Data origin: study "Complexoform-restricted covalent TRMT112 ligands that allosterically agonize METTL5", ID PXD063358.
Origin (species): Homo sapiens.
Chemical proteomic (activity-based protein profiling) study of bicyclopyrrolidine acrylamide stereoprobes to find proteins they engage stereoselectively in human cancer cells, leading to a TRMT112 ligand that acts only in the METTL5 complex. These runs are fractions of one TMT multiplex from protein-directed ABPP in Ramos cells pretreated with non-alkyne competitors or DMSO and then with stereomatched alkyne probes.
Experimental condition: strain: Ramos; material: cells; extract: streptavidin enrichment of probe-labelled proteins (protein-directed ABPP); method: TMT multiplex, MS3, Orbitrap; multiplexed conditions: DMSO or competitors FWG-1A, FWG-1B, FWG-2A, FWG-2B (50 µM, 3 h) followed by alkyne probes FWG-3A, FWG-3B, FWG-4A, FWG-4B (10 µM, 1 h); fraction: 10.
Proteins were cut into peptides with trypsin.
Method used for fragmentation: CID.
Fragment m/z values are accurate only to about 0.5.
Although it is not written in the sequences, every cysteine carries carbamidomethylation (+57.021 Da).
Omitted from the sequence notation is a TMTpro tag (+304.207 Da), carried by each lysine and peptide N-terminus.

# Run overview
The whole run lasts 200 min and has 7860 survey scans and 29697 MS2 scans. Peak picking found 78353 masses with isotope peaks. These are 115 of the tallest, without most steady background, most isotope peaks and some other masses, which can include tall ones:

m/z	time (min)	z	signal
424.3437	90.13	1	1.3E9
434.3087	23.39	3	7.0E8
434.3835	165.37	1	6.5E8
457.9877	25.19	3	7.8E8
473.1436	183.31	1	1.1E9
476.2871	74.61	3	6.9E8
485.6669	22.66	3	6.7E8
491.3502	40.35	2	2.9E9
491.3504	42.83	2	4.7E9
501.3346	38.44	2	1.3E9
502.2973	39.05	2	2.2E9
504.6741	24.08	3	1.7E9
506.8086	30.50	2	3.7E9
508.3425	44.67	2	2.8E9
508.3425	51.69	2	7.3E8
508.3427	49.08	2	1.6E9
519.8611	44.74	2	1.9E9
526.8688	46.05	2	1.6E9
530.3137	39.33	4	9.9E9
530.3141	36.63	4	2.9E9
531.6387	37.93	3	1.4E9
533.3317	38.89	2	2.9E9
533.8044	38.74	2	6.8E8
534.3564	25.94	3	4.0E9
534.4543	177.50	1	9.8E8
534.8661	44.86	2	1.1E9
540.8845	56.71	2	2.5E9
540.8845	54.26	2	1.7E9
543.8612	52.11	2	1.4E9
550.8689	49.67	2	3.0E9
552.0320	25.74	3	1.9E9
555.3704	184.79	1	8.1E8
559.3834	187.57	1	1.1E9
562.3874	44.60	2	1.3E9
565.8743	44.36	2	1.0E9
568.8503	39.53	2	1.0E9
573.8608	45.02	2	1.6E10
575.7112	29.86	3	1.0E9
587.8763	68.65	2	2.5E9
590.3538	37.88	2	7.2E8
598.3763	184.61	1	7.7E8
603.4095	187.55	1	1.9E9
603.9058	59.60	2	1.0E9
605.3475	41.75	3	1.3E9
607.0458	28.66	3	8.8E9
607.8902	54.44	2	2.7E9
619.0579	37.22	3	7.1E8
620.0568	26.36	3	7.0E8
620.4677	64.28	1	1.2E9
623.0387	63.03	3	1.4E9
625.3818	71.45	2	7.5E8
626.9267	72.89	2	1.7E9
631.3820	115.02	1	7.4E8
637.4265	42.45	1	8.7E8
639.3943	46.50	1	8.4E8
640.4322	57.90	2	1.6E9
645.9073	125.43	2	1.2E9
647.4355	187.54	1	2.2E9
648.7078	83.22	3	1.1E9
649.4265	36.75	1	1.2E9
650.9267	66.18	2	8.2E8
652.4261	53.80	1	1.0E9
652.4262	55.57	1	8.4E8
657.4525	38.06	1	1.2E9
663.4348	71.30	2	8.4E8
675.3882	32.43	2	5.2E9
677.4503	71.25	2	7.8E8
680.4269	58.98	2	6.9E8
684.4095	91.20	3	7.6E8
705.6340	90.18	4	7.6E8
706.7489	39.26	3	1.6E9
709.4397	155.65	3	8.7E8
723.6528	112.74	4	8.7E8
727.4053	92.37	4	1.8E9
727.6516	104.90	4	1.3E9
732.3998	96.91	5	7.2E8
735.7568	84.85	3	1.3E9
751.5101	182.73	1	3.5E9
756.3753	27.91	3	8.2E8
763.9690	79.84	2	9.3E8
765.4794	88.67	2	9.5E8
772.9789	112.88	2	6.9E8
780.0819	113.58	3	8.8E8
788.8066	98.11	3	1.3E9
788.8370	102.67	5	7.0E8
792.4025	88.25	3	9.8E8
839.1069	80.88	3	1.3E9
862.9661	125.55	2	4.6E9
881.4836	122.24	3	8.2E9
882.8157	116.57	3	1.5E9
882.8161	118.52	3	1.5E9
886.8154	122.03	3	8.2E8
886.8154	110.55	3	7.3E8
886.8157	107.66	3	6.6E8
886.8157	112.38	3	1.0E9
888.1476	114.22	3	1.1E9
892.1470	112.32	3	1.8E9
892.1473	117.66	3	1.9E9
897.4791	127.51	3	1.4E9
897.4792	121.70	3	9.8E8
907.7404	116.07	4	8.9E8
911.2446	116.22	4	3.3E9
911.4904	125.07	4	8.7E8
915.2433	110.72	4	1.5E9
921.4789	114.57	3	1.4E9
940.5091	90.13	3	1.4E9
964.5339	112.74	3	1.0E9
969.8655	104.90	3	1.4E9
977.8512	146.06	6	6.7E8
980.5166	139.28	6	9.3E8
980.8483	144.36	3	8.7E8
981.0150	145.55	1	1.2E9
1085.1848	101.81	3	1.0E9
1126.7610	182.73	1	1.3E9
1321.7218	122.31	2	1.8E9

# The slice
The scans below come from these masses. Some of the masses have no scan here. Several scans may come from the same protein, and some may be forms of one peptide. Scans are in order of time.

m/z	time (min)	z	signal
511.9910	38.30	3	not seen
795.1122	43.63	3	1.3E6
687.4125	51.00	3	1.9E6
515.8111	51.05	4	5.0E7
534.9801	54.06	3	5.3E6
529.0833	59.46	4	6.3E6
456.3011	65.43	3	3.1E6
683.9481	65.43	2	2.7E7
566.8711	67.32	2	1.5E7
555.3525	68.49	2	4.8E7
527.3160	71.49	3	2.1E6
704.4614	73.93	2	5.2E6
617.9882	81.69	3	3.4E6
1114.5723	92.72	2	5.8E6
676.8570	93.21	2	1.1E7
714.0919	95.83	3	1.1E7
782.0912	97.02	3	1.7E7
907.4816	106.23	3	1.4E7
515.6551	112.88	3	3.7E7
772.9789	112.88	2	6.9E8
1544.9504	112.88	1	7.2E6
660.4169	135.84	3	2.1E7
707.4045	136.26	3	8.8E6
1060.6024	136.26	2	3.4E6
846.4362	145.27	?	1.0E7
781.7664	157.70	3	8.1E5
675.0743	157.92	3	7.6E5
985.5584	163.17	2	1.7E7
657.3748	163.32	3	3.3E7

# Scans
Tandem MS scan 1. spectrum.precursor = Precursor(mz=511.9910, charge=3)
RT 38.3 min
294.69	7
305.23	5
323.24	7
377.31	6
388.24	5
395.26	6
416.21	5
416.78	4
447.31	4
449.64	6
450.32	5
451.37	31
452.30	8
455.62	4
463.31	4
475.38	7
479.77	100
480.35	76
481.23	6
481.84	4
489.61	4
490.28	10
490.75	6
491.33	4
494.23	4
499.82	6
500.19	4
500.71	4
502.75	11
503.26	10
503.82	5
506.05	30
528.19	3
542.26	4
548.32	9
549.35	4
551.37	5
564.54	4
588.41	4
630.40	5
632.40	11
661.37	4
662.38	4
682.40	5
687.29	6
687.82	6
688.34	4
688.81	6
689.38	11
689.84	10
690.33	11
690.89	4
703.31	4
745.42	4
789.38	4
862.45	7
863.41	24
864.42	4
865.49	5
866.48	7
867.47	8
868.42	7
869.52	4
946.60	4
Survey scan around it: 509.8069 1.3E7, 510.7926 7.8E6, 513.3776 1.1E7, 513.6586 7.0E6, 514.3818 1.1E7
First choice: TIILGSGHK
ID confidence: 99%
Source protein: Centrosomal protein of 78 kDa (CEP78, Q5JTW2)
Annotation: 451.37 y1+ +K | 588.41 y2+ +H | 789.38 y5+ +GSG | 632.40 b3+ +TII | 745.42 b4+ +L | 946.60 b7+ +GSG | 506.05 parent-H2O+++ | 452.30 y1+ M+1

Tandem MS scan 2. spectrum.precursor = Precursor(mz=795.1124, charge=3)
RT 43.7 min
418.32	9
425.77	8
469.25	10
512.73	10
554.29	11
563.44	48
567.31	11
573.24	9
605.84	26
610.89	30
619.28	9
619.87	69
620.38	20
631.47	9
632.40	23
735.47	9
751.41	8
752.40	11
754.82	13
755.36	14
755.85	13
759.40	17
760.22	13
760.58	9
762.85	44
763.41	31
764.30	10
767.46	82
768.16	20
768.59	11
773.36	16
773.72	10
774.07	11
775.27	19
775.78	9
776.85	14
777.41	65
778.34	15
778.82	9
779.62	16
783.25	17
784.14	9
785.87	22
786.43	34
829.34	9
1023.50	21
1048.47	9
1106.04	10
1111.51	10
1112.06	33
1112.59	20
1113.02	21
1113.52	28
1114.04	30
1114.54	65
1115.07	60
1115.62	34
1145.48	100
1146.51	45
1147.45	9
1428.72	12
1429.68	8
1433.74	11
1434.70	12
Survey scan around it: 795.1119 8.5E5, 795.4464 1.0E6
First choice: KLSSTLPSSVCQQPSR
ID confidence: 99%
Source protein: Centrosomal protein of 152 kDa (CEP152, O94986)
Annotation: 775.27 y6+ | 1048.47 y9+ +SSV | 1145.48 y10+ +P | 573.24 y10++ | 767.46 y14++ | 425.77 b2++ +KL | 563.44 b5++ +SST | 619.87 b6++ +L | 755.36 b9++ +PSS | 469.25 y4-H2O+ or b3++ | 1146.51 y10+ M+1

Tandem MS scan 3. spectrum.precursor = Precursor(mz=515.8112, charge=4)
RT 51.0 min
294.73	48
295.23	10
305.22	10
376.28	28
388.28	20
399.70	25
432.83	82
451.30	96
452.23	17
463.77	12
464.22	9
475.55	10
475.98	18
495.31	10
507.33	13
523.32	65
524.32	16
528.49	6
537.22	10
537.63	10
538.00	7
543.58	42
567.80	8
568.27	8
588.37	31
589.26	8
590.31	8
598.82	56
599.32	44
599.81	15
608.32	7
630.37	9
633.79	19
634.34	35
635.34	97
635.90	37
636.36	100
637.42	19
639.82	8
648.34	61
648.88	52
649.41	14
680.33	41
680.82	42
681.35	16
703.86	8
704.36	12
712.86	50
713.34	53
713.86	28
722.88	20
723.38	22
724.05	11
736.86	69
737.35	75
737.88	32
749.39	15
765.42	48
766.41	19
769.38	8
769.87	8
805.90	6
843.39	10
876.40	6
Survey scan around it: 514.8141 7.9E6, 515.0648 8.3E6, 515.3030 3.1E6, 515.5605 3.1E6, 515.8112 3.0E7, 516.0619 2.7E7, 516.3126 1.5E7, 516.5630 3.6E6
First choice: AFLEVNRPQIHK
ID confidence: 99%
Source protein: Holliday junction recognition protein (HJURP, Q8NCD3)
Annotation: 451.30 y1+ +K | 588.37 y2+ +H | 463.77 y5++ +PQI | 598.82 y7++ +NR | 648.34 y8++ +V | 713.34 y9++ +E | 769.38 y10++ +L | 376.28 b1+ +A | 523.32 b2+ +F | 636.36 b3+ +L | 765.42 b4+ +E | 567.80 b7++ +VNR | 680.82 b9++ +PQ | 736.86 b10++ +I | 805.90 b11++ +H | 495.31 a2+ | 608.32 a3+ | 432.83 y8+++ or b5++ | 452.23 y1+ M+1 | 524.32 b2+ M+1 | 589.26 y2+ M+1 | 637.42 b3+ M+1 | 766.41 b4+ M+1

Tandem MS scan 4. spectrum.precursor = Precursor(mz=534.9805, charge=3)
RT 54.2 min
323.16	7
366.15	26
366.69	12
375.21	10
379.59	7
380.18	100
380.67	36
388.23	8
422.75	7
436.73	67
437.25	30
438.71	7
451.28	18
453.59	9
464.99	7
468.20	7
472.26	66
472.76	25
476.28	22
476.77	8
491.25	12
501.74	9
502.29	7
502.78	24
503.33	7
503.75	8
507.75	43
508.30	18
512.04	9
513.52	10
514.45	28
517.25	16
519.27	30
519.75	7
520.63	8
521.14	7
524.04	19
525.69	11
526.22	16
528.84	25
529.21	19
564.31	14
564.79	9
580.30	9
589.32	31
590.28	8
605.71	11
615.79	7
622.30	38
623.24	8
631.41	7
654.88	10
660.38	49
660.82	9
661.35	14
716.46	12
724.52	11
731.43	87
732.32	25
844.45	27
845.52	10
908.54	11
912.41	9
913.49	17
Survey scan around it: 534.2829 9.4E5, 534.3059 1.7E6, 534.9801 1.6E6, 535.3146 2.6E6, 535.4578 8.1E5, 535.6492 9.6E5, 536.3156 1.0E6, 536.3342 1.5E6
First choice: YPGHLAAITLSR
ID confidence: 99%
Source protein: Actin-related protein 5 (ACTR5, Q9H9F9)
Annotation: 375.21 y3+ +LSR | 476.28 y4+ +T | 589.32 y5+ +I | 660.38 y6+ +A | 731.43 y7+ +A | 366.15 y7++ | 844.45 y8+ +L | 422.75 y8++ | 491.25 y9++ +H | 519.75 y10++ +G | 468.20 b1+ +Y | 622.30 b3+ +PG | 380.18 b4++ +H | 436.73 b5++ +L | 472.26 b6++ +A | 507.75 b7++ +A | 564.31 b8++ +I | 529.21 parent-H2O+++ | 590.28 y5+ M+1 | 623.24 b3+ M+1 | 732.32 y7+ M+1 | 845.52 y8+ M+1

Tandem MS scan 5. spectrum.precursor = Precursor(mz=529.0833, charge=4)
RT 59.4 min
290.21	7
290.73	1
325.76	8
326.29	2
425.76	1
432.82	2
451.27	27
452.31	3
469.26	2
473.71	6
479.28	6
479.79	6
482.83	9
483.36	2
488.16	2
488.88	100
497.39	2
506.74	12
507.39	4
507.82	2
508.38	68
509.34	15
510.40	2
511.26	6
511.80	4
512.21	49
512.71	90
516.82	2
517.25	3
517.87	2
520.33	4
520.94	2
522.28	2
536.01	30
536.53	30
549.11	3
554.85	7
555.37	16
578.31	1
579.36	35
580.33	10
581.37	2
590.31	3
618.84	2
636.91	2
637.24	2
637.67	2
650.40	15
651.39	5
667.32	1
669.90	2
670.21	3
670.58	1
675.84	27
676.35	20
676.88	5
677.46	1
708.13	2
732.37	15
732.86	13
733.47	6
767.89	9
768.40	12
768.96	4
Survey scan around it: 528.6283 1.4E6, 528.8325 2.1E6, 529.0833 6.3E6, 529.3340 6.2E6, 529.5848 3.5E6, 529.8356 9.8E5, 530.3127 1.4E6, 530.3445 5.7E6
First choice: KISIEGNIAAGK
ID confidence: 99%
Source protein: Deoxycytidine kinase (DCK, P27707)
Annotation: 451.27 y1+ +K | 508.38 y2+ +G | 579.36 y3+ +A | 650.40 y4+ +A | 618.84 b6++ | 675.84 b7++ +N | 732.37 b8++ +I | 768.40 b9++ +A | 452.31 y1+ M+1 | 509.34 y2+ M+1 | 580.33 y3+ M+1 | 651.39 y4+ M+1

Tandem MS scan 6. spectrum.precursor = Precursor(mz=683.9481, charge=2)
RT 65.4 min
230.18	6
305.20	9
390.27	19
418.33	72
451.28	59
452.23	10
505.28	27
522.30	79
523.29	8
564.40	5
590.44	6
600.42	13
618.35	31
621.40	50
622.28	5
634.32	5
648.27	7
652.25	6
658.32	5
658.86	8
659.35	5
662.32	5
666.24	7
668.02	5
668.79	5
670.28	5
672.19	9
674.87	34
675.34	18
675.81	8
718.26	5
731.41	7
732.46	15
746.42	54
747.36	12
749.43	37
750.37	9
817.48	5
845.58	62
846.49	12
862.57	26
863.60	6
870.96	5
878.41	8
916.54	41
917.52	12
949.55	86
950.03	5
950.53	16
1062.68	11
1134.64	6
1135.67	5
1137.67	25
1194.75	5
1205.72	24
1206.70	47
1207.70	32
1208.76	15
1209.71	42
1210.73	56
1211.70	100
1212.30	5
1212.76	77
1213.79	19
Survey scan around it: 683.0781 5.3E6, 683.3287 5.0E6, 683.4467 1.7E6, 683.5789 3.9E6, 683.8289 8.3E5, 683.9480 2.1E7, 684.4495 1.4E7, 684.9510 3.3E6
First choice: LSLQVAK
ID confidence: 99%
Source protein: NACHT, LRR and PYD domains-containing protein 7 (NLRP7, Q8WX94)
Annotation: 451.28 y1+ +K | 522.30 y2+ +A | 621.40 y3+ +V | 749.43 y4+ +Q | 862.57 y5+ +L | 949.55 y6+ +S | 418.33 b1+ +L | 505.28 b2+ +S | 618.35 b3+ +L | 746.42 b4+ +Q | 845.58 b5+ +V | 916.54 b6+ +A | 731.41 y4-H2O+ | 732.46 y4-NH3+ | 600.42 b3-H2O+ | 390.27 a1+ | 590.44 a3+ | 817.48 a5+ | 674.87 parent-H2O++ | 452.23 y1+ M+1 | 523.29 y2+ M+1 | 622.28 y3+ M+1 | 747.36 b4+ M+1 | 750.37 y4+ M+1 | 846.49 b5+ M+1 | 863.60 y5+ M+1 | 917.52 b6+ M+1

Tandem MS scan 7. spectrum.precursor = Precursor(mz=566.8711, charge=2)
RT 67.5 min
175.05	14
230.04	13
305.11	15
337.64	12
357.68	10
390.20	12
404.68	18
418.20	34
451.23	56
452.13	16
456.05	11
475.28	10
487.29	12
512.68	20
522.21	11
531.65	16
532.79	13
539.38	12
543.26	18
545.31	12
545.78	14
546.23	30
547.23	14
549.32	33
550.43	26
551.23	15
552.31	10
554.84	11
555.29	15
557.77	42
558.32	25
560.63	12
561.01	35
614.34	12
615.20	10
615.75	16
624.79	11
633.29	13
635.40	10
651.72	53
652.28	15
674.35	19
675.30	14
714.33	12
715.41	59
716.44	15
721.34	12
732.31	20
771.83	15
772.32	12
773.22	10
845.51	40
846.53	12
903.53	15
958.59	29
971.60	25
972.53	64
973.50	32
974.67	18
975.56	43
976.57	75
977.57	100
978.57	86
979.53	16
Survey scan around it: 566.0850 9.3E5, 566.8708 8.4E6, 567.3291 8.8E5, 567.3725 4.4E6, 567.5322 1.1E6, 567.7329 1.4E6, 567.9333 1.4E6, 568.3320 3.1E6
First choice: LGASVLLR
ID confidence: 99%
Source protein: Capping protein, Arp2/3 and myosin-I linker protein 2 (CARMIL2, Q6F5E8)
Annotation: 175.05 y1+ +R | 715.41 y7+ | 418.20 b1+ +L | 475.28 b2+ +G | 546.23 b3+ +A | 633.29 b4+ +S | 732.31 b5+ +V | 845.51 b6+ +L | 958.59 b7+ +L | 714.33 b5-H2O+ | 390.20 a1+ | 557.77 parent-H2O++ | 547.23 b3+ M+1 | 716.44 y7+ M+1 | 846.53 b6+ M+1

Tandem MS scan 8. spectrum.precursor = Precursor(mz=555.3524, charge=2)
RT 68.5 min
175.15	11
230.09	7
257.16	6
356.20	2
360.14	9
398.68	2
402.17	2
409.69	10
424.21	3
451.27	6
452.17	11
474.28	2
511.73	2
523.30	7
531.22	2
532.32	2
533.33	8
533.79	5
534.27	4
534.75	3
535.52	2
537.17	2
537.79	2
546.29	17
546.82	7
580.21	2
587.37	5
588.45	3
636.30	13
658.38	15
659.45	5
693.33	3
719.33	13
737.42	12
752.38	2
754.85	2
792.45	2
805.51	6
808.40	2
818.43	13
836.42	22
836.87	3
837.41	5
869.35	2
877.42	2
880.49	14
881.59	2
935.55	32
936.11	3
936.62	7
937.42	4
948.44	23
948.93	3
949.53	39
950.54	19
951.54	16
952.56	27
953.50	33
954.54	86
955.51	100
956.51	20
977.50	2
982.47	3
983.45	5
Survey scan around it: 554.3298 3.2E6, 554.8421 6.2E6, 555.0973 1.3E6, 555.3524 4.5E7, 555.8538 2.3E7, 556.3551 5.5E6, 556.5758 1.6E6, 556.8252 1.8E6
First choice: FALTVVR
ID confidence: 99%
Source protein: Fructose-2,6-bisphosphatase TIGAR (TIGAR, Q9NQ88)
Annotation: 175.15 y1+ +R | 474.28 y4+ +TVV | 587.37 y5+ +L | 658.38 y6+ +A | 452.17 b1+ +F | 523.30 b2+ +A | 636.30 b3+ +L | 737.42 b4+ +T | 836.42 b5+ +V | 935.55 b6+ +V | 257.16 y2-NH3+ | 719.33 b4-H2O+ | 818.43 b5-H2O+ | 424.21 a1+ | 546.29 parent-H2O++ | 659.45 y6+ M+1

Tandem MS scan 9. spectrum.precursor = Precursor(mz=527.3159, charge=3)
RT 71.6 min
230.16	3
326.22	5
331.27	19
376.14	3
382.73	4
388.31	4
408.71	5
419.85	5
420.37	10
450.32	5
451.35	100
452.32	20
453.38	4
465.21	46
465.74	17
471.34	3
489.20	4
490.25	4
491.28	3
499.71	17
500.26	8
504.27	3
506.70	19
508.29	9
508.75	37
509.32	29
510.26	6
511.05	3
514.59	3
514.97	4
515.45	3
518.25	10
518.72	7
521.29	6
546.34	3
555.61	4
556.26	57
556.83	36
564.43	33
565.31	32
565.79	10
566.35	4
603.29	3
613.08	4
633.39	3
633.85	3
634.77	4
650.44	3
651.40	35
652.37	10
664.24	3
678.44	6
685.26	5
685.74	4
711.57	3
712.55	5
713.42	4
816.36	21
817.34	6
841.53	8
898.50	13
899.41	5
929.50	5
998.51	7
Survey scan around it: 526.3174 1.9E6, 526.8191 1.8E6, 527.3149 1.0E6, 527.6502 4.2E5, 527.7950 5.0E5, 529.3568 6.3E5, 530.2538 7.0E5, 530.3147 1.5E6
First choice: YAYNISLK
ID confidence: 99%
Source protein: Translation initiation factor eIF2B subunit epsilon (EIF2B5, Q13144)
Annotation: 451.35 y1+ +K | 564.43 y2+ +L | 651.40 y3+ +S | 382.73 y4++ +I | 556.83 y7++ +AYN | 816.36 b4+ | 408.71 b4++ | 929.50 b5+ +I | 465.21 b5++ | 508.75 b6++ +S | 565.79 b7++ +L | 546.34 y2-H2O+ | 633.39 y3-H2O+ | 499.71 b6-H2O++ | 452.32 y1+ M+1 | 652.37 y3+ M+1 | 817.34 b4+ M+1

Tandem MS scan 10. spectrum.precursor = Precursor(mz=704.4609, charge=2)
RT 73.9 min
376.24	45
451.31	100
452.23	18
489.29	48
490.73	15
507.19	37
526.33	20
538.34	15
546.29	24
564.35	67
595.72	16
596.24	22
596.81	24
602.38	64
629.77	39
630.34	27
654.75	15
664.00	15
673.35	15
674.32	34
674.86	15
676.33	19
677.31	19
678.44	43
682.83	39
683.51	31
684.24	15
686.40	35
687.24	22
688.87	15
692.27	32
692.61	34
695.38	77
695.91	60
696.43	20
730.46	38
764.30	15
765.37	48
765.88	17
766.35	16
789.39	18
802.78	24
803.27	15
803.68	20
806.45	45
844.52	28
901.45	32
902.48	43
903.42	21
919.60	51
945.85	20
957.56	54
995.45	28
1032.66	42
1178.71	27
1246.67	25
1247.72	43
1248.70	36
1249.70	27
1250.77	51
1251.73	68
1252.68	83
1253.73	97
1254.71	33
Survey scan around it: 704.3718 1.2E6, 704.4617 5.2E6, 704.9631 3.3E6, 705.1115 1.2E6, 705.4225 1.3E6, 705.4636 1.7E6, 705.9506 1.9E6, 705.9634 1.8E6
First choice: ALLQNLK
ID confidence: 99%
Source protein: Syntaxin-8 (STX8, Q9UNK0)
Annotation: 451.31 y1+ +K | 564.35 y2+ +L | 678.44 y3+ +N | 806.45 y4+ +Q | 919.60 y5+ +L | 1032.66 y6+ +L | 376.24 b1+ +A | 489.29 b2+ +L | 602.38 b3+ +L | 730.46 b4+ +Q | 844.52 b5+ +N | 957.56 b6+ +L | 546.29 y2-H2O+ | 695.38 parent-H2O++ | 452.23 y1+ M+1

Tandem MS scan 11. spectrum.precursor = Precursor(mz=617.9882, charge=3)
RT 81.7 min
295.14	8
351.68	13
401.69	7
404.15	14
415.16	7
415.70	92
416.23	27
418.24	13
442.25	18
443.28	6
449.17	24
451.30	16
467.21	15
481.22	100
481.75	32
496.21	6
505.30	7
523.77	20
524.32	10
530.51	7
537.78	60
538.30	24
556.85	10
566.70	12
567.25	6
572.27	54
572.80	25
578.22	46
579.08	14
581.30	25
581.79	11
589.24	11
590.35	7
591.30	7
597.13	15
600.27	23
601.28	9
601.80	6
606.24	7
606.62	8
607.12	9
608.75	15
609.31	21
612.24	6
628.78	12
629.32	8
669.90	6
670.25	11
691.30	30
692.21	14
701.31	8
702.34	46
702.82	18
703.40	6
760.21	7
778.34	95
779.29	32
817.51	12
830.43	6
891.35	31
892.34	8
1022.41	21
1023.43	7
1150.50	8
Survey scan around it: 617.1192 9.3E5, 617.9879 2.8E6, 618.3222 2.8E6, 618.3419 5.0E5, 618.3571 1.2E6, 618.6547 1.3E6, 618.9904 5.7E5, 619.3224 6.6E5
First choice: HFLQMLSLENCR
ID confidence: 99%
Source protein: NACHT, LRR and PYD domains-containing protein 7 (NLRP7, Q8WX94)
Annotation: 449.17 y3+ +NCR | 578.22 y4+ +E | 691.30 y5+ +L | 778.34 y6+ +S | 891.35 y7+ +L | 1022.41 y8+ +M | 1150.50 y9+ +Q | 442.25 b1+ +H | 589.24 b2+ +F | 295.14 b2++ | 351.68 b3++ +L | 830.43 b4+ +Q | 415.70 b4++ | 481.22 b5++ +M | 537.78 b6++ +L | 581.30 b7++ +S | 702.82 b9++ +LE | 566.70 y9-H2O++ | 572.80 b7-NH3++ or b7-H2O++ | 629.32 b8-NH3++ or b8-H2O++ | 612.24 parent-H2O+++ | 443.28 b1+ M+1 | 579.08 y4+ M+1 | 692.21 y5+ M+1 | 779.29 y6+ M+1 | 892.34 y7+ M+1 | 1023.43 y8+ M+1

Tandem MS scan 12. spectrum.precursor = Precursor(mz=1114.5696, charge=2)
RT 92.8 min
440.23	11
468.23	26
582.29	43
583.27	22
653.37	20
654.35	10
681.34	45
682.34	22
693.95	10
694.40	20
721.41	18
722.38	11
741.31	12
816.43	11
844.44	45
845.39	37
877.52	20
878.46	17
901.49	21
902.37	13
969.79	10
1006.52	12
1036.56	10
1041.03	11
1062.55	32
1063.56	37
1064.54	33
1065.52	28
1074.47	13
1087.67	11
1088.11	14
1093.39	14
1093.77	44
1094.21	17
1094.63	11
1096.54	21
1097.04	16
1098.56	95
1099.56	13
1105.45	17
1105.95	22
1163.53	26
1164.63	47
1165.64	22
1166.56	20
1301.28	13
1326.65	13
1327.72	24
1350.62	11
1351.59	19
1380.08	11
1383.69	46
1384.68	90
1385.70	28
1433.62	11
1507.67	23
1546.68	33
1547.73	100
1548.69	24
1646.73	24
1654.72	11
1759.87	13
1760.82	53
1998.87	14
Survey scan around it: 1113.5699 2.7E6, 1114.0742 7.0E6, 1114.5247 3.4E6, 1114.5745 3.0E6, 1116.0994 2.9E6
First choice: YNVYGYTGQ(+0.98)GVFSNVVR
ID confidence: 95%
Source protein: Serine/threonine-protein kinase PRP4 homolog (PRP4K, Q13523)
Annotation: 721.41 y6+ | 877.52 y8+ +GV | 1006.52 y9+ +Q(+0.98) | 1063.56 y10+ +G | 1164.63 y11+ +T | 1327.72 y12+ +Y | 1384.68 y13+ +G | 1547.73 y14+ +Y | 1646.73 y15+ +V | 1760.82 y16+ +N | 468.23 b1+ +Y | 582.29 b2+ +N | 681.34 b3+ +V | 844.44 b4+ +Y | 901.49 b5+ +G | 1351.59 b9+ | 1507.67 b11+ +GV | 1654.72 b12+ +F | 440.23 a1+ | 653.37 a3+ | 816.43 a4+ | 1036.56 a6+ | 1105.45 parent-H2O++ | 682.34 b3+ M+1 | 722.38 y6+ M+1 | 902.37 b5+ M+1 | 1385.70 y13+ M+1 | 1548.69 y14+ M+1

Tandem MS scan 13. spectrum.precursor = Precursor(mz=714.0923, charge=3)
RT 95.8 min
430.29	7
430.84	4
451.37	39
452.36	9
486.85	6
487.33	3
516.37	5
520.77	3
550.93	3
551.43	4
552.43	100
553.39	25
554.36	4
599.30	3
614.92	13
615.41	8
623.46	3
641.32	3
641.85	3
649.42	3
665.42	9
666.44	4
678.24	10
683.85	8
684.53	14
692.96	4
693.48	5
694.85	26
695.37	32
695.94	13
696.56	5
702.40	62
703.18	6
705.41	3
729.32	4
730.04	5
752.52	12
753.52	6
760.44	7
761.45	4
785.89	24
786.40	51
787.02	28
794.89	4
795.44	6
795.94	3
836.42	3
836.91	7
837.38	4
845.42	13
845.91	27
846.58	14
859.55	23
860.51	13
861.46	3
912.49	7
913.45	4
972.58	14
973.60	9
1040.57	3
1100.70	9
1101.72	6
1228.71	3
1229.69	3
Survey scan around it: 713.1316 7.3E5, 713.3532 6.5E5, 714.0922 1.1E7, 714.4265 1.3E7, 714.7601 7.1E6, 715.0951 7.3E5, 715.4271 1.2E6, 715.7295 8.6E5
First choice: LQTLVLQQCSITK
ID confidence: 99%
Source protein: NACHT, LRR and PYD domains-containing protein 7 (NLRP7, Q8WX94)
Annotation: 451.37 y1+ +K | 552.43 y2+ +T | 665.42 y3+ +I | 752.52 y4+ +S | 912.49 y5+ +C | 1040.57 y6+ +Q | 520.77 y6++ | 641.32 y8++ +LQ | 760.44 b4+ | 859.55 b5+ +V | 972.58 b6+ +L | 486.85 b6++ | 1100.70 b7+ +Q | 550.93 b7++ | 1228.71 b8+ +Q | 614.92 b8++ | 695.37 b9++ +C | 845.91 b12++ +SIT | 786.40 b11-H2O++ | 452.36 y1+ M+1 | 553.39 y2+ M+1 | 666.44 y3+ M+1 | 753.52 y4+ M+1 | 761.45 b4+ M+1 | 860.51 b5+ M+1 | 913.45 y5+ M+1 | 973.60 b6+ M+1 | 1101.72 b7+ M+1

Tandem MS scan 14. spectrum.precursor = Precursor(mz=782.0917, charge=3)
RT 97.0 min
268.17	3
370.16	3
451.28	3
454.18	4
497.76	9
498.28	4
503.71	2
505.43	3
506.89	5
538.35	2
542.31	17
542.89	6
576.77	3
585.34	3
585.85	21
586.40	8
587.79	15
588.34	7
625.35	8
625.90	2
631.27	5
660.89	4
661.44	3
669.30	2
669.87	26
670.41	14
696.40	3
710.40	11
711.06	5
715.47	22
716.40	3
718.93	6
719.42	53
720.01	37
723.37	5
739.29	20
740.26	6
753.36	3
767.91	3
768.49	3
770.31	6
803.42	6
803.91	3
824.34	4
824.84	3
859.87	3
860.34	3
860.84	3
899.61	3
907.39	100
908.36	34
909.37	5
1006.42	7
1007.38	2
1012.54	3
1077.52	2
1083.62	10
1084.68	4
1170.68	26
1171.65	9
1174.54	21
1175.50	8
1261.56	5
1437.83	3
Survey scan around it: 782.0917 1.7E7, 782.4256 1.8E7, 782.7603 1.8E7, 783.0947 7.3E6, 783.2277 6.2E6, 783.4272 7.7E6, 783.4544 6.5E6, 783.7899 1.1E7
First choice: VTPLPSLASPAVPAPGYCSR
ID confidence: 99%
Source protein: Holliday junction recognition protein (HJURP, Q8NCD3)
Annotation: 739.29 y6+ | 370.16 y6++ | 907.39 y8+ +PA | 454.18 y8++ | 1006.42 y9+ +V | 503.71 y9++ | 1077.52 y10+ +A | 1174.54 y11+ +P | 587.79 y11++ | 1261.56 y12+ +S | 631.27 y12++ | 723.37 y14++ +LA | 505.43 b2+ +VT | 715.47 b4+ +PL | 899.61 b6+ +PS | 1012.54 b7+ +L | 1083.62 b8+ +A | 542.31 b8++ | 1170.68 b9+ +S | 585.85 b9++ | 669.87 b11++ +PA | 1437.83 b12+ +V | 719.42 b12++ | 767.91 b13++ +P | 803.42 b14++ +A | 625.35 b10-H2O++ | 660.89 b11-H2O++ | 710.40 b12-H2O++ | 716.40 b4+ M+1 | 740.26 y6+ M+1 | 908.36 y8+ M+1 | 1007.38 y9+ M+1 | 1084.68 b8+ M+1 | 1171.65 b9+ M+1 | 1175.50 y11+ M+1

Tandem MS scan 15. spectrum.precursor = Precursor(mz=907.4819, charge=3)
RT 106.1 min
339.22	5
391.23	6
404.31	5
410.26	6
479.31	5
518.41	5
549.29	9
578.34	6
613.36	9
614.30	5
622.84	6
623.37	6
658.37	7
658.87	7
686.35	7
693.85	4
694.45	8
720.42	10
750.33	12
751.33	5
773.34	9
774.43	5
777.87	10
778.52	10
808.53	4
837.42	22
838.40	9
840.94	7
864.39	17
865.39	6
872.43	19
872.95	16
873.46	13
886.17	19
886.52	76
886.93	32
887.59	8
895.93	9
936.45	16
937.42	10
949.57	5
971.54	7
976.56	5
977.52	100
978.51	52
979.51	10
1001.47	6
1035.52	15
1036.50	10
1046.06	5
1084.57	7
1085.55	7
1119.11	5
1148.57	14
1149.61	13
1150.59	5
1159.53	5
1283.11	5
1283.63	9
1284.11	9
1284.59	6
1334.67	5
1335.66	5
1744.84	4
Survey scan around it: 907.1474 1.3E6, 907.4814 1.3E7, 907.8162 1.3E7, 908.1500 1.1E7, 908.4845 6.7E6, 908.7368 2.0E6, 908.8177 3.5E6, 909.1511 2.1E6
First choice: VNSDSGIPGLAASVLVVSHGAYM(+15.99)R
ID confidence: 99%
Source protein: Fructose-2,6-bisphosphatase TIGAR (TIGAR, Q9NQ88)
Annotation: 613.36 y5+ | 750.33 y6+ +H | 837.42 y7+ +S | 936.45 y8+ +V | 1035.52 y9+ +V | 1148.57 y10+ +L | 1334.67 y12+ +SV | 872.43 y17++ | 773.34 y23+++ | 404.31 b1+ +V | 720.42 b4+ +NSD | 864.39 b6+ +SG | 977.52 b7+ +I | 693.85 b12++ | 1119.11 b21++ | 777.87 b14-H2O++ | 949.57 a7+ | 614.30 y5+ M+1 | 751.33 y6+ M+1 | 838.40 y7+ M+1 | 865.39 b6+ M+1 | 937.42 y8+ M+1 | 978.51 b7+ M+1 | 1036.50 y9+ M+1 | 1335.66 y12+ M+1

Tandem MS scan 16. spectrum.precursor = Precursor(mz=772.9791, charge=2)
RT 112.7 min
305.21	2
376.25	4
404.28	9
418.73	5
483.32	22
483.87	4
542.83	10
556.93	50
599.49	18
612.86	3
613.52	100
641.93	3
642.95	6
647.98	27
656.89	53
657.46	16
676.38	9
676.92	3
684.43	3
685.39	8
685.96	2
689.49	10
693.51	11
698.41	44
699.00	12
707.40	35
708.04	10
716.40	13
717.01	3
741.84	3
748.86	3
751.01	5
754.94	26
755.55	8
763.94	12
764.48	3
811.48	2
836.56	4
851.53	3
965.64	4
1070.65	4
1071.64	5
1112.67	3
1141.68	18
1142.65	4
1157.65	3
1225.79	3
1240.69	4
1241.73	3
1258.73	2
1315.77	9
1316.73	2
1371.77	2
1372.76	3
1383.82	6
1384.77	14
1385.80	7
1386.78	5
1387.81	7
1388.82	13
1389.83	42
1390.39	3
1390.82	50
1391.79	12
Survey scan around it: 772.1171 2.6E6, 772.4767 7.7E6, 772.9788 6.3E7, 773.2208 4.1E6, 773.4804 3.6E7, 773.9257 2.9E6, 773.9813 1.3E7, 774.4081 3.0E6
First choice: VKEFLSTL
ID confidence: 99%
Source protein: Deoxycytidine kinase (DCK, P27707)
Annotation: 1141.68 y7+ | 404.28 b1+ +V | 836.56 b2+ +K | 965.64 b3+ +E | 1112.67 b4+ +F | 556.93 b4++ | 1225.79 b5+ +L | 613.52 b5++ | 656.89 b6++ +S | 707.40 b7++ +T | 376.25 a1+ | 763.94 parent-H2O++ | 1142.65 y7+ M+1

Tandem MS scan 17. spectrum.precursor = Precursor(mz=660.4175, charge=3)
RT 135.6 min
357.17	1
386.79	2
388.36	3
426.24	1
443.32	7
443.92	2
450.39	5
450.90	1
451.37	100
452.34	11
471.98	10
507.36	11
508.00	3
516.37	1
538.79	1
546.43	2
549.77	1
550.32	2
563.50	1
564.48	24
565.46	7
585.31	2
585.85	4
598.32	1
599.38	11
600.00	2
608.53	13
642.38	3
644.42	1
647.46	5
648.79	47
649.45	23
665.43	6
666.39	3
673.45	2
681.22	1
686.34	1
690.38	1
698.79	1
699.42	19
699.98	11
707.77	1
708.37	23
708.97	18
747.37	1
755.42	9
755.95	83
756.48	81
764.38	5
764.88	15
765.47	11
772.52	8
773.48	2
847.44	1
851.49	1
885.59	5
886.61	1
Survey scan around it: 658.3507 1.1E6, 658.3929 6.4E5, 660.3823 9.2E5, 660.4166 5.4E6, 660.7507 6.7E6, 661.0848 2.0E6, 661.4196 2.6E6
First choice: ALLAVIGADSVTLK
ID confidence: 99%
Source protein: U3 small nucleolar RNA-associated protein 6 homolog (UTP6, Q9NYH9)
Annotation: 451.37 y1+ +K | 564.48 y2+ +L | 665.43 y3+ +T | 764.38 y4+ +V | 772.52 b5+ | 885.59 b6+ +I | 471.98 b7++ +G | 507.36 b8++ +A | 608.53 b10++ +DS | 708.37 b12++ +VT | 764.88 b13++ +L | 546.43 y2-H2O+ | 647.46 y3-H2O+ | 599.38 b10-H2O++ | 648.79 b11-H2O++ | 699.42 b12-H2O++ | 755.95 b13-H2O++ | 452.34 y1+ M+1 | 565.46 y2+ M+1 | 666.39 y3+ M+1 | 773.48 b5+ M+1 | 886.61 b6+ M+1

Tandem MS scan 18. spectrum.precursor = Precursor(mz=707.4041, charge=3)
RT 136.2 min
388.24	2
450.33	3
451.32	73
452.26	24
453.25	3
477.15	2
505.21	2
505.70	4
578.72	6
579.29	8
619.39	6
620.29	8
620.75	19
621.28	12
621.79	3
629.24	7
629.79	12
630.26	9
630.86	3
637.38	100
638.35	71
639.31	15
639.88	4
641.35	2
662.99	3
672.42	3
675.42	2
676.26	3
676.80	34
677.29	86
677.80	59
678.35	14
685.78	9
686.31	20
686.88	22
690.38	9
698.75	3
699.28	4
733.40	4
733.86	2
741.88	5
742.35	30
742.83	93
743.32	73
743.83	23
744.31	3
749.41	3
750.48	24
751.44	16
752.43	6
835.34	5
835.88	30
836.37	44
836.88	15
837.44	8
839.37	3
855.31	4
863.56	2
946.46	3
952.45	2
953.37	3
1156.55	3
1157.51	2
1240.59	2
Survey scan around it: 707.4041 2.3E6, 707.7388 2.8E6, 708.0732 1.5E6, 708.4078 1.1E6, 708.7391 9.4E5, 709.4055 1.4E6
First choice: QDYQLGFTLIWK
ID confidence: 99%
Source protein: Aminoacyl tRNA synthase complex-interacting multifunctional protein 2 (AIMP2, Q13155)
Annotation: 451.32 y1+ +K | 637.38 y2+ +W | 750.48 y3+ +I | 863.56 y4+ +L | 641.35 y8++ | 839.37 b4+ | 952.45 b5+ +L | 1156.55 b7+ +GF | 629.79 b8++ +T | 686.31 b9++ +L | 742.83 b10++ +I | 835.88 b11++ +W | 619.39 y2-H2O+ | 676.80 b9-H2O++ | 620.29 y2-NH3+ or b8-H2O++ | 452.26 y1+ M+1 | 1157.51 b7+ M+1

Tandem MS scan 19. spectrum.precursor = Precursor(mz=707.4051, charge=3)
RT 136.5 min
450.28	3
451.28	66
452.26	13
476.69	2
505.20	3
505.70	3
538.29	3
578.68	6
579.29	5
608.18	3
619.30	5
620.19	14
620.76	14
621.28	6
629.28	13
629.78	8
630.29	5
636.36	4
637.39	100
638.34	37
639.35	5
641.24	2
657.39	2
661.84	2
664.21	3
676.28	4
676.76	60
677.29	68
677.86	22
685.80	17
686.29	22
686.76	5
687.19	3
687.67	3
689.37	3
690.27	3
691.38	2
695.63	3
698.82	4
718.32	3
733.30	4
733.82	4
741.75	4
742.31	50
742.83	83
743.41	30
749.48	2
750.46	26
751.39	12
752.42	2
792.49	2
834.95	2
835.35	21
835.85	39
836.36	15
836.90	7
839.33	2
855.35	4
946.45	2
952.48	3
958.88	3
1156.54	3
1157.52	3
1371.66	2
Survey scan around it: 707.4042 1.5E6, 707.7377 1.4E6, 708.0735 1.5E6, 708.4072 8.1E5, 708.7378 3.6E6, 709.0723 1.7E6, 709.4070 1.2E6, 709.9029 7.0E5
Same precursor as scan 18 and at about the same time. Recurring here: scan 18's b5+, b7+, b9++, b10++, b11++, y1+, y2+ and y3+.
First choice: QDYQLGFTLIWK
ID confidence: 99%
Source protein: Aminoacyl tRNA synthase complex-interacting multifunctional protein 2 (AIMP2, Q13155)
Annotation: 451.28 y1+ +K | 637.39 y2+ +W | 750.46 y3+ +I | 839.33 b4+ | 952.48 b5+ +L | 505.20 b6++ +G | 1156.54 b7+ +F | 629.28 b8++ +T | 686.29 b9++ +L | 742.83 b10++ +I | 835.85 b11++ +W | 676.76 b9-H2O++ | 620.19 b8-H2O++ or y2-NH3+ | 452.26 y1+ M+1 | 638.34 y2+ M+1 | 751.39 y3+ M+1

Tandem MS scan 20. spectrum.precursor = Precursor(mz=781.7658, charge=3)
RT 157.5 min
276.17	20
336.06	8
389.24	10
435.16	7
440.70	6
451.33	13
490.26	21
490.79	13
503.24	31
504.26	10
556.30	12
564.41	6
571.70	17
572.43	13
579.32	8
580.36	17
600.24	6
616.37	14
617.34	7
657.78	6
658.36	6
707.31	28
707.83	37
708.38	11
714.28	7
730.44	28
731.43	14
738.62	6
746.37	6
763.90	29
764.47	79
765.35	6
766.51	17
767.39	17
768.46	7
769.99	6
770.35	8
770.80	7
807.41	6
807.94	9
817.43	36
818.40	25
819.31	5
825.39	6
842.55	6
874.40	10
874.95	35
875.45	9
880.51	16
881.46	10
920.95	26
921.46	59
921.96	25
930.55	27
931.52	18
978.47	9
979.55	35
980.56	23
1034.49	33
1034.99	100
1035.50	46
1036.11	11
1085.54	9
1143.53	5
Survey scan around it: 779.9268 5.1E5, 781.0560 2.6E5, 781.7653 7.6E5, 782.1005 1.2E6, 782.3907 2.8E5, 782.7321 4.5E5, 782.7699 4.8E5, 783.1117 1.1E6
First choice: SDFLLVYGDVISNINITR
ID confidence: 99%
Source protein: Translation initiation factor eIF2B subunit epsilon (EIF2B5, Q13144)
Annotation: 276.17 y2+ +TR | 389.24 y3+ +I | 503.24 y4+ +N | 616.37 y5+ +I | 730.44 y6+ +N | 817.43 y7+ +S | 930.55 y8+ +I | 767.39 b4+ | 880.51 b5+ +L | 979.55 b6+ +V | 657.78 b9++ +YGD | 707.83 b10++ +V | 763.90 b11++ +I | 807.94 b12++ +S | 921.46 b14++ +NI | 978.47 b15++ +N | 1034.99 b16++ +I | 1085.54 b17++ +T | 490.26 b6++ or b2-NH3+ | 504.26 y4+ M+1 | 617.34 y5+ M+1 | 731.43 y6+ M+1 | 768.46 b4+ M+1 | 881.46 b5+ M+1 | 931.52 y8+ M+1 | 980.56 b6+ M+1

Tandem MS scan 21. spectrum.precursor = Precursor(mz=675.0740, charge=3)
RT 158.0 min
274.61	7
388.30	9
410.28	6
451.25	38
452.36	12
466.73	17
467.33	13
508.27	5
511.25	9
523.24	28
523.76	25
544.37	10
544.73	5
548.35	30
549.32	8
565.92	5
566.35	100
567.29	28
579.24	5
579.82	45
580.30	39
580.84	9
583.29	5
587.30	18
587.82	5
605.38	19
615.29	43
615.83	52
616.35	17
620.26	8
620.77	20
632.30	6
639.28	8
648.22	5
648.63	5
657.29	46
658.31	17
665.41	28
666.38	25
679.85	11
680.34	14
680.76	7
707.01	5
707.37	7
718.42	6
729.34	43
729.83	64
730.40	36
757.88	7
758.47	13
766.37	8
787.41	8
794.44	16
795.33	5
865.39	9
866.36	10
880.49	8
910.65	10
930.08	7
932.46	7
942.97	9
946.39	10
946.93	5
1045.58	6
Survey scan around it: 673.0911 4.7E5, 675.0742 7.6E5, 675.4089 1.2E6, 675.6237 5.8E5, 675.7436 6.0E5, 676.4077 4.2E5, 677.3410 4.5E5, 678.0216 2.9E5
First choice: LAQMAILLAEVDK
ID confidence: 99%
Source protein: Protein angel homolog 1 (ANGEL1, Q9UNK9)
Annotation: 451.25 y1+ +K | 566.35 y2+ +D | 665.41 y3+ +V | 794.44 y4+ +E | 865.39 y5+ +A | 932.46 b6+ | 466.73 b6++ | 1045.58 b7+ +L | 523.24 b7++ | 579.82 b8++ +L | 615.83 b9++ +A | 680.34 b10++ +E | 729.83 b11++ +V | 548.35 y2-H2O+ | 452.36 y1+ M+1 | 567.29 y2+ M+1 | 795.33 y4+ M+1

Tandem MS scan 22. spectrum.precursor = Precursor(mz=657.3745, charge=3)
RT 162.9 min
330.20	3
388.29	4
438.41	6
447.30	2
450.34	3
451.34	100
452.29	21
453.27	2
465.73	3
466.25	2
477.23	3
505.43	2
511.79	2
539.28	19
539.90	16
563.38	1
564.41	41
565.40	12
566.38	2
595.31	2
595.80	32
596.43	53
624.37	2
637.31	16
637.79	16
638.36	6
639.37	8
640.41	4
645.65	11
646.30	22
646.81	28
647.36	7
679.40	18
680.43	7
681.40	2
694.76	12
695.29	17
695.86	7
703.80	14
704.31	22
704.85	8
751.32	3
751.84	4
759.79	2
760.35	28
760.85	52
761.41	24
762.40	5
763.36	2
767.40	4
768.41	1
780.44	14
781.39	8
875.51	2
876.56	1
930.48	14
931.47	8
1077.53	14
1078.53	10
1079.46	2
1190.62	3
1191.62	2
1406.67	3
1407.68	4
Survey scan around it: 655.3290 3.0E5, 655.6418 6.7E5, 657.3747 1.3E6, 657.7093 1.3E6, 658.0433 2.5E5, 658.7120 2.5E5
First choice: SLFDYFLTDLK
ID confidence: 99%
Source protein: Fructose-2,6-bisphosphatase TIGAR (TIGAR, Q9NQ88)
Annotation: 451.34 y1+ +K | 564.41 y2+ +L | 679.40 y3+ +D | 780.44 y4+ +T | 767.40 b4+ | 930.48 b5+ +Y | 465.73 b5++ | 1077.53 b6+ +F | 539.28 b6++ | 1190.62 b7+ +L | 595.80 b7++ | 646.81 b8++ +T | 1406.67 b9+ +D | 704.31 b9++ | 760.85 b10++ +L | 438.41 y5-H2O++ | 637.31 b8-H2O++ | 694.76 b9-H2O++ | 751.32 b10-H2O++ | 477.23 a2+ | 624.37 a3+ | 452.29 y1+ M+1 | 565.40 y2+ M+1 | 680.43 y3+ M+1 | 768.41 b4+ M+1 | 781.39 y4+ M+1 | 931.47 b5+ M+1 | 1078.53 b6+ M+1 | 1191.62 b7+ M+1

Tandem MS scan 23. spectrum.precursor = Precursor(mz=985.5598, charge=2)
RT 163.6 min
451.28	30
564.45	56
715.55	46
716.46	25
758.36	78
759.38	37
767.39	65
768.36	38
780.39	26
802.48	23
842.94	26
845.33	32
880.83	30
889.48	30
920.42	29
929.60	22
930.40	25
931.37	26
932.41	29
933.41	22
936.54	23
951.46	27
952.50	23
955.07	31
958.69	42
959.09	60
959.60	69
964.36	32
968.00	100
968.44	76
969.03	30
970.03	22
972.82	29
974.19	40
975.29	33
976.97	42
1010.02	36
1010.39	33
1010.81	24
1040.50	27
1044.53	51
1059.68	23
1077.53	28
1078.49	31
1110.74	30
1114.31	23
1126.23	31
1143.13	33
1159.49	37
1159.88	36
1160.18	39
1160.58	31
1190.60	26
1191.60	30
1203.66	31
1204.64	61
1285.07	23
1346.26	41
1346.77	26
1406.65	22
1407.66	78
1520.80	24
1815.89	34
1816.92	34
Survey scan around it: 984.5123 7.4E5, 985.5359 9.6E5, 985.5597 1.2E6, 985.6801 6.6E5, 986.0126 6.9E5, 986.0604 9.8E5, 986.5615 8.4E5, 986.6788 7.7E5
The same neutral mass as scan 22, in a different charge state. Recurring here: that scan's b4+, b5+, b6+, b7+, b9+, y1+, y2+ and y4+.
First choice: SLFDYFLTDLK
ID confidence: 90%
Source protein: Fructose-2,6-bisphosphatase TIGAR (TIGAR, Q9NQ88)
Annotation: 451.28 y1+ +K | 564.45 y2+ +L | 780.39 y4+ +TD | 1040.50 y6+ +FL | 1203.66 y7+ +Y | 767.39 b4+ | 930.40 b5+ +Y | 1077.53 b6+ +F | 1190.60 b7+ +L | 1406.65 b9+ +TD | 1059.68 b6-H2O+ | 976.97 parent-H2O++ | 768.36 b4+ M+1

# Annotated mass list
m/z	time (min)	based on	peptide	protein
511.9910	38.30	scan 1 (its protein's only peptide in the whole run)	TIILGSGHK	CEP78 (rests on one peptide)
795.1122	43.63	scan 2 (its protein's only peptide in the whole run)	KLSSTLPSSVCQQPSR	CEP152 (rests on one peptide)
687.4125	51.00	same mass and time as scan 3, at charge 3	AFLEVNRPQIHK	HJURP
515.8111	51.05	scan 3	AFLEVNRPQIHK	HJURP
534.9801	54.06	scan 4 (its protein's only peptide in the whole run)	YPGHLAAITLSR	ACTR5 (rests on one peptide)
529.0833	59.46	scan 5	KISIEGNIAAGK	DCK
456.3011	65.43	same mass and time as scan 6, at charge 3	LSLQVAK	NLRP7
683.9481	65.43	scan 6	LSLQVAK	NLRP7
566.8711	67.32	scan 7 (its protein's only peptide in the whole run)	LGASVLLR	CARMIL2 (rests on one peptide)
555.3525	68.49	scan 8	FALTVVR	TIGAR
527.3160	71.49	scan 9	YAYNISLK	EIF2B5
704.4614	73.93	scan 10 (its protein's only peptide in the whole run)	ALLQNLK	STX8 (rests on one peptide)
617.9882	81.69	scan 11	HFLQMLSLENCR	NLRP7
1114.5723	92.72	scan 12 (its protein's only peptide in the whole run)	YNVYGYTGQ(+0.98)GVFSNVVR	PRP4K (rests on one peptide)
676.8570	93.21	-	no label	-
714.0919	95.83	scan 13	LQTLVLQQCSITK	NLRP7
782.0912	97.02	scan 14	VTPLPSLASPAVPAPGYCSR	HJURP
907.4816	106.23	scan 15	VNSDSGIPGLAASVLVVSHGAYM(+15.99)R	TIGAR
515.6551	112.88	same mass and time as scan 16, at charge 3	VKEFLSTL	DCK
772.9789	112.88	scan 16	VKEFLSTL	DCK
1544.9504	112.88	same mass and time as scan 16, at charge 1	VKEFLSTL	DCK
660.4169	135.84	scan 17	ALLAVIGADSVTLK	UTP6
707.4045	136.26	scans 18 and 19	QDYQLGFTLIWK	AIMP2
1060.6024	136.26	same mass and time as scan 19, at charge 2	QDYQLGFTLIWK	AIMP2
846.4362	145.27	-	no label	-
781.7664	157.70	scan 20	SDFLLVYGDVISNINITR	EIF2B5
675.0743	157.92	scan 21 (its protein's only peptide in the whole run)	LAQMAILLAEVDK	ANGEL1 (rests on one peptide)
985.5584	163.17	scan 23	SLFDYFLTDLK	TIGAR
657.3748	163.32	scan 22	SLFDYFLTDLK	TIGAR

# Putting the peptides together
- Scans 3 and 14: 2 peptides of Holliday junction recognition protein (HJURP, Q8NCD3). These scans cover residues 177-196 and 358-369 of its 748 residues.
- Scans 5 and 16: 2 peptides of Deoxycytidine kinase (DCK, P27707). These scans cover residues 23-34 and 253-260 of its 260 residues.
- Scans 6, 11 and 13: 3 peptides of NACHT, LRR and PYD domains-containing protein 7 (NLRP7, Q8WX94). These scans cover residues 620-626, 818-829 and 877-889 of its 980 residues.
- Scans 8, 15, 22 and 23: 3 peptides of Fructose-2,6-bisphosphatase TIGAR (TIGAR, Q9NQ88). These scans cover residues 4-10 and 180-214 of its 270 residues.
- Scans 9 and 20: 2 peptides of Translation initiation factor eIF2B subunit epsilon (EIF2B5, Q13144). These scans cover residues 146-163 and 583-590 of its 721 residues.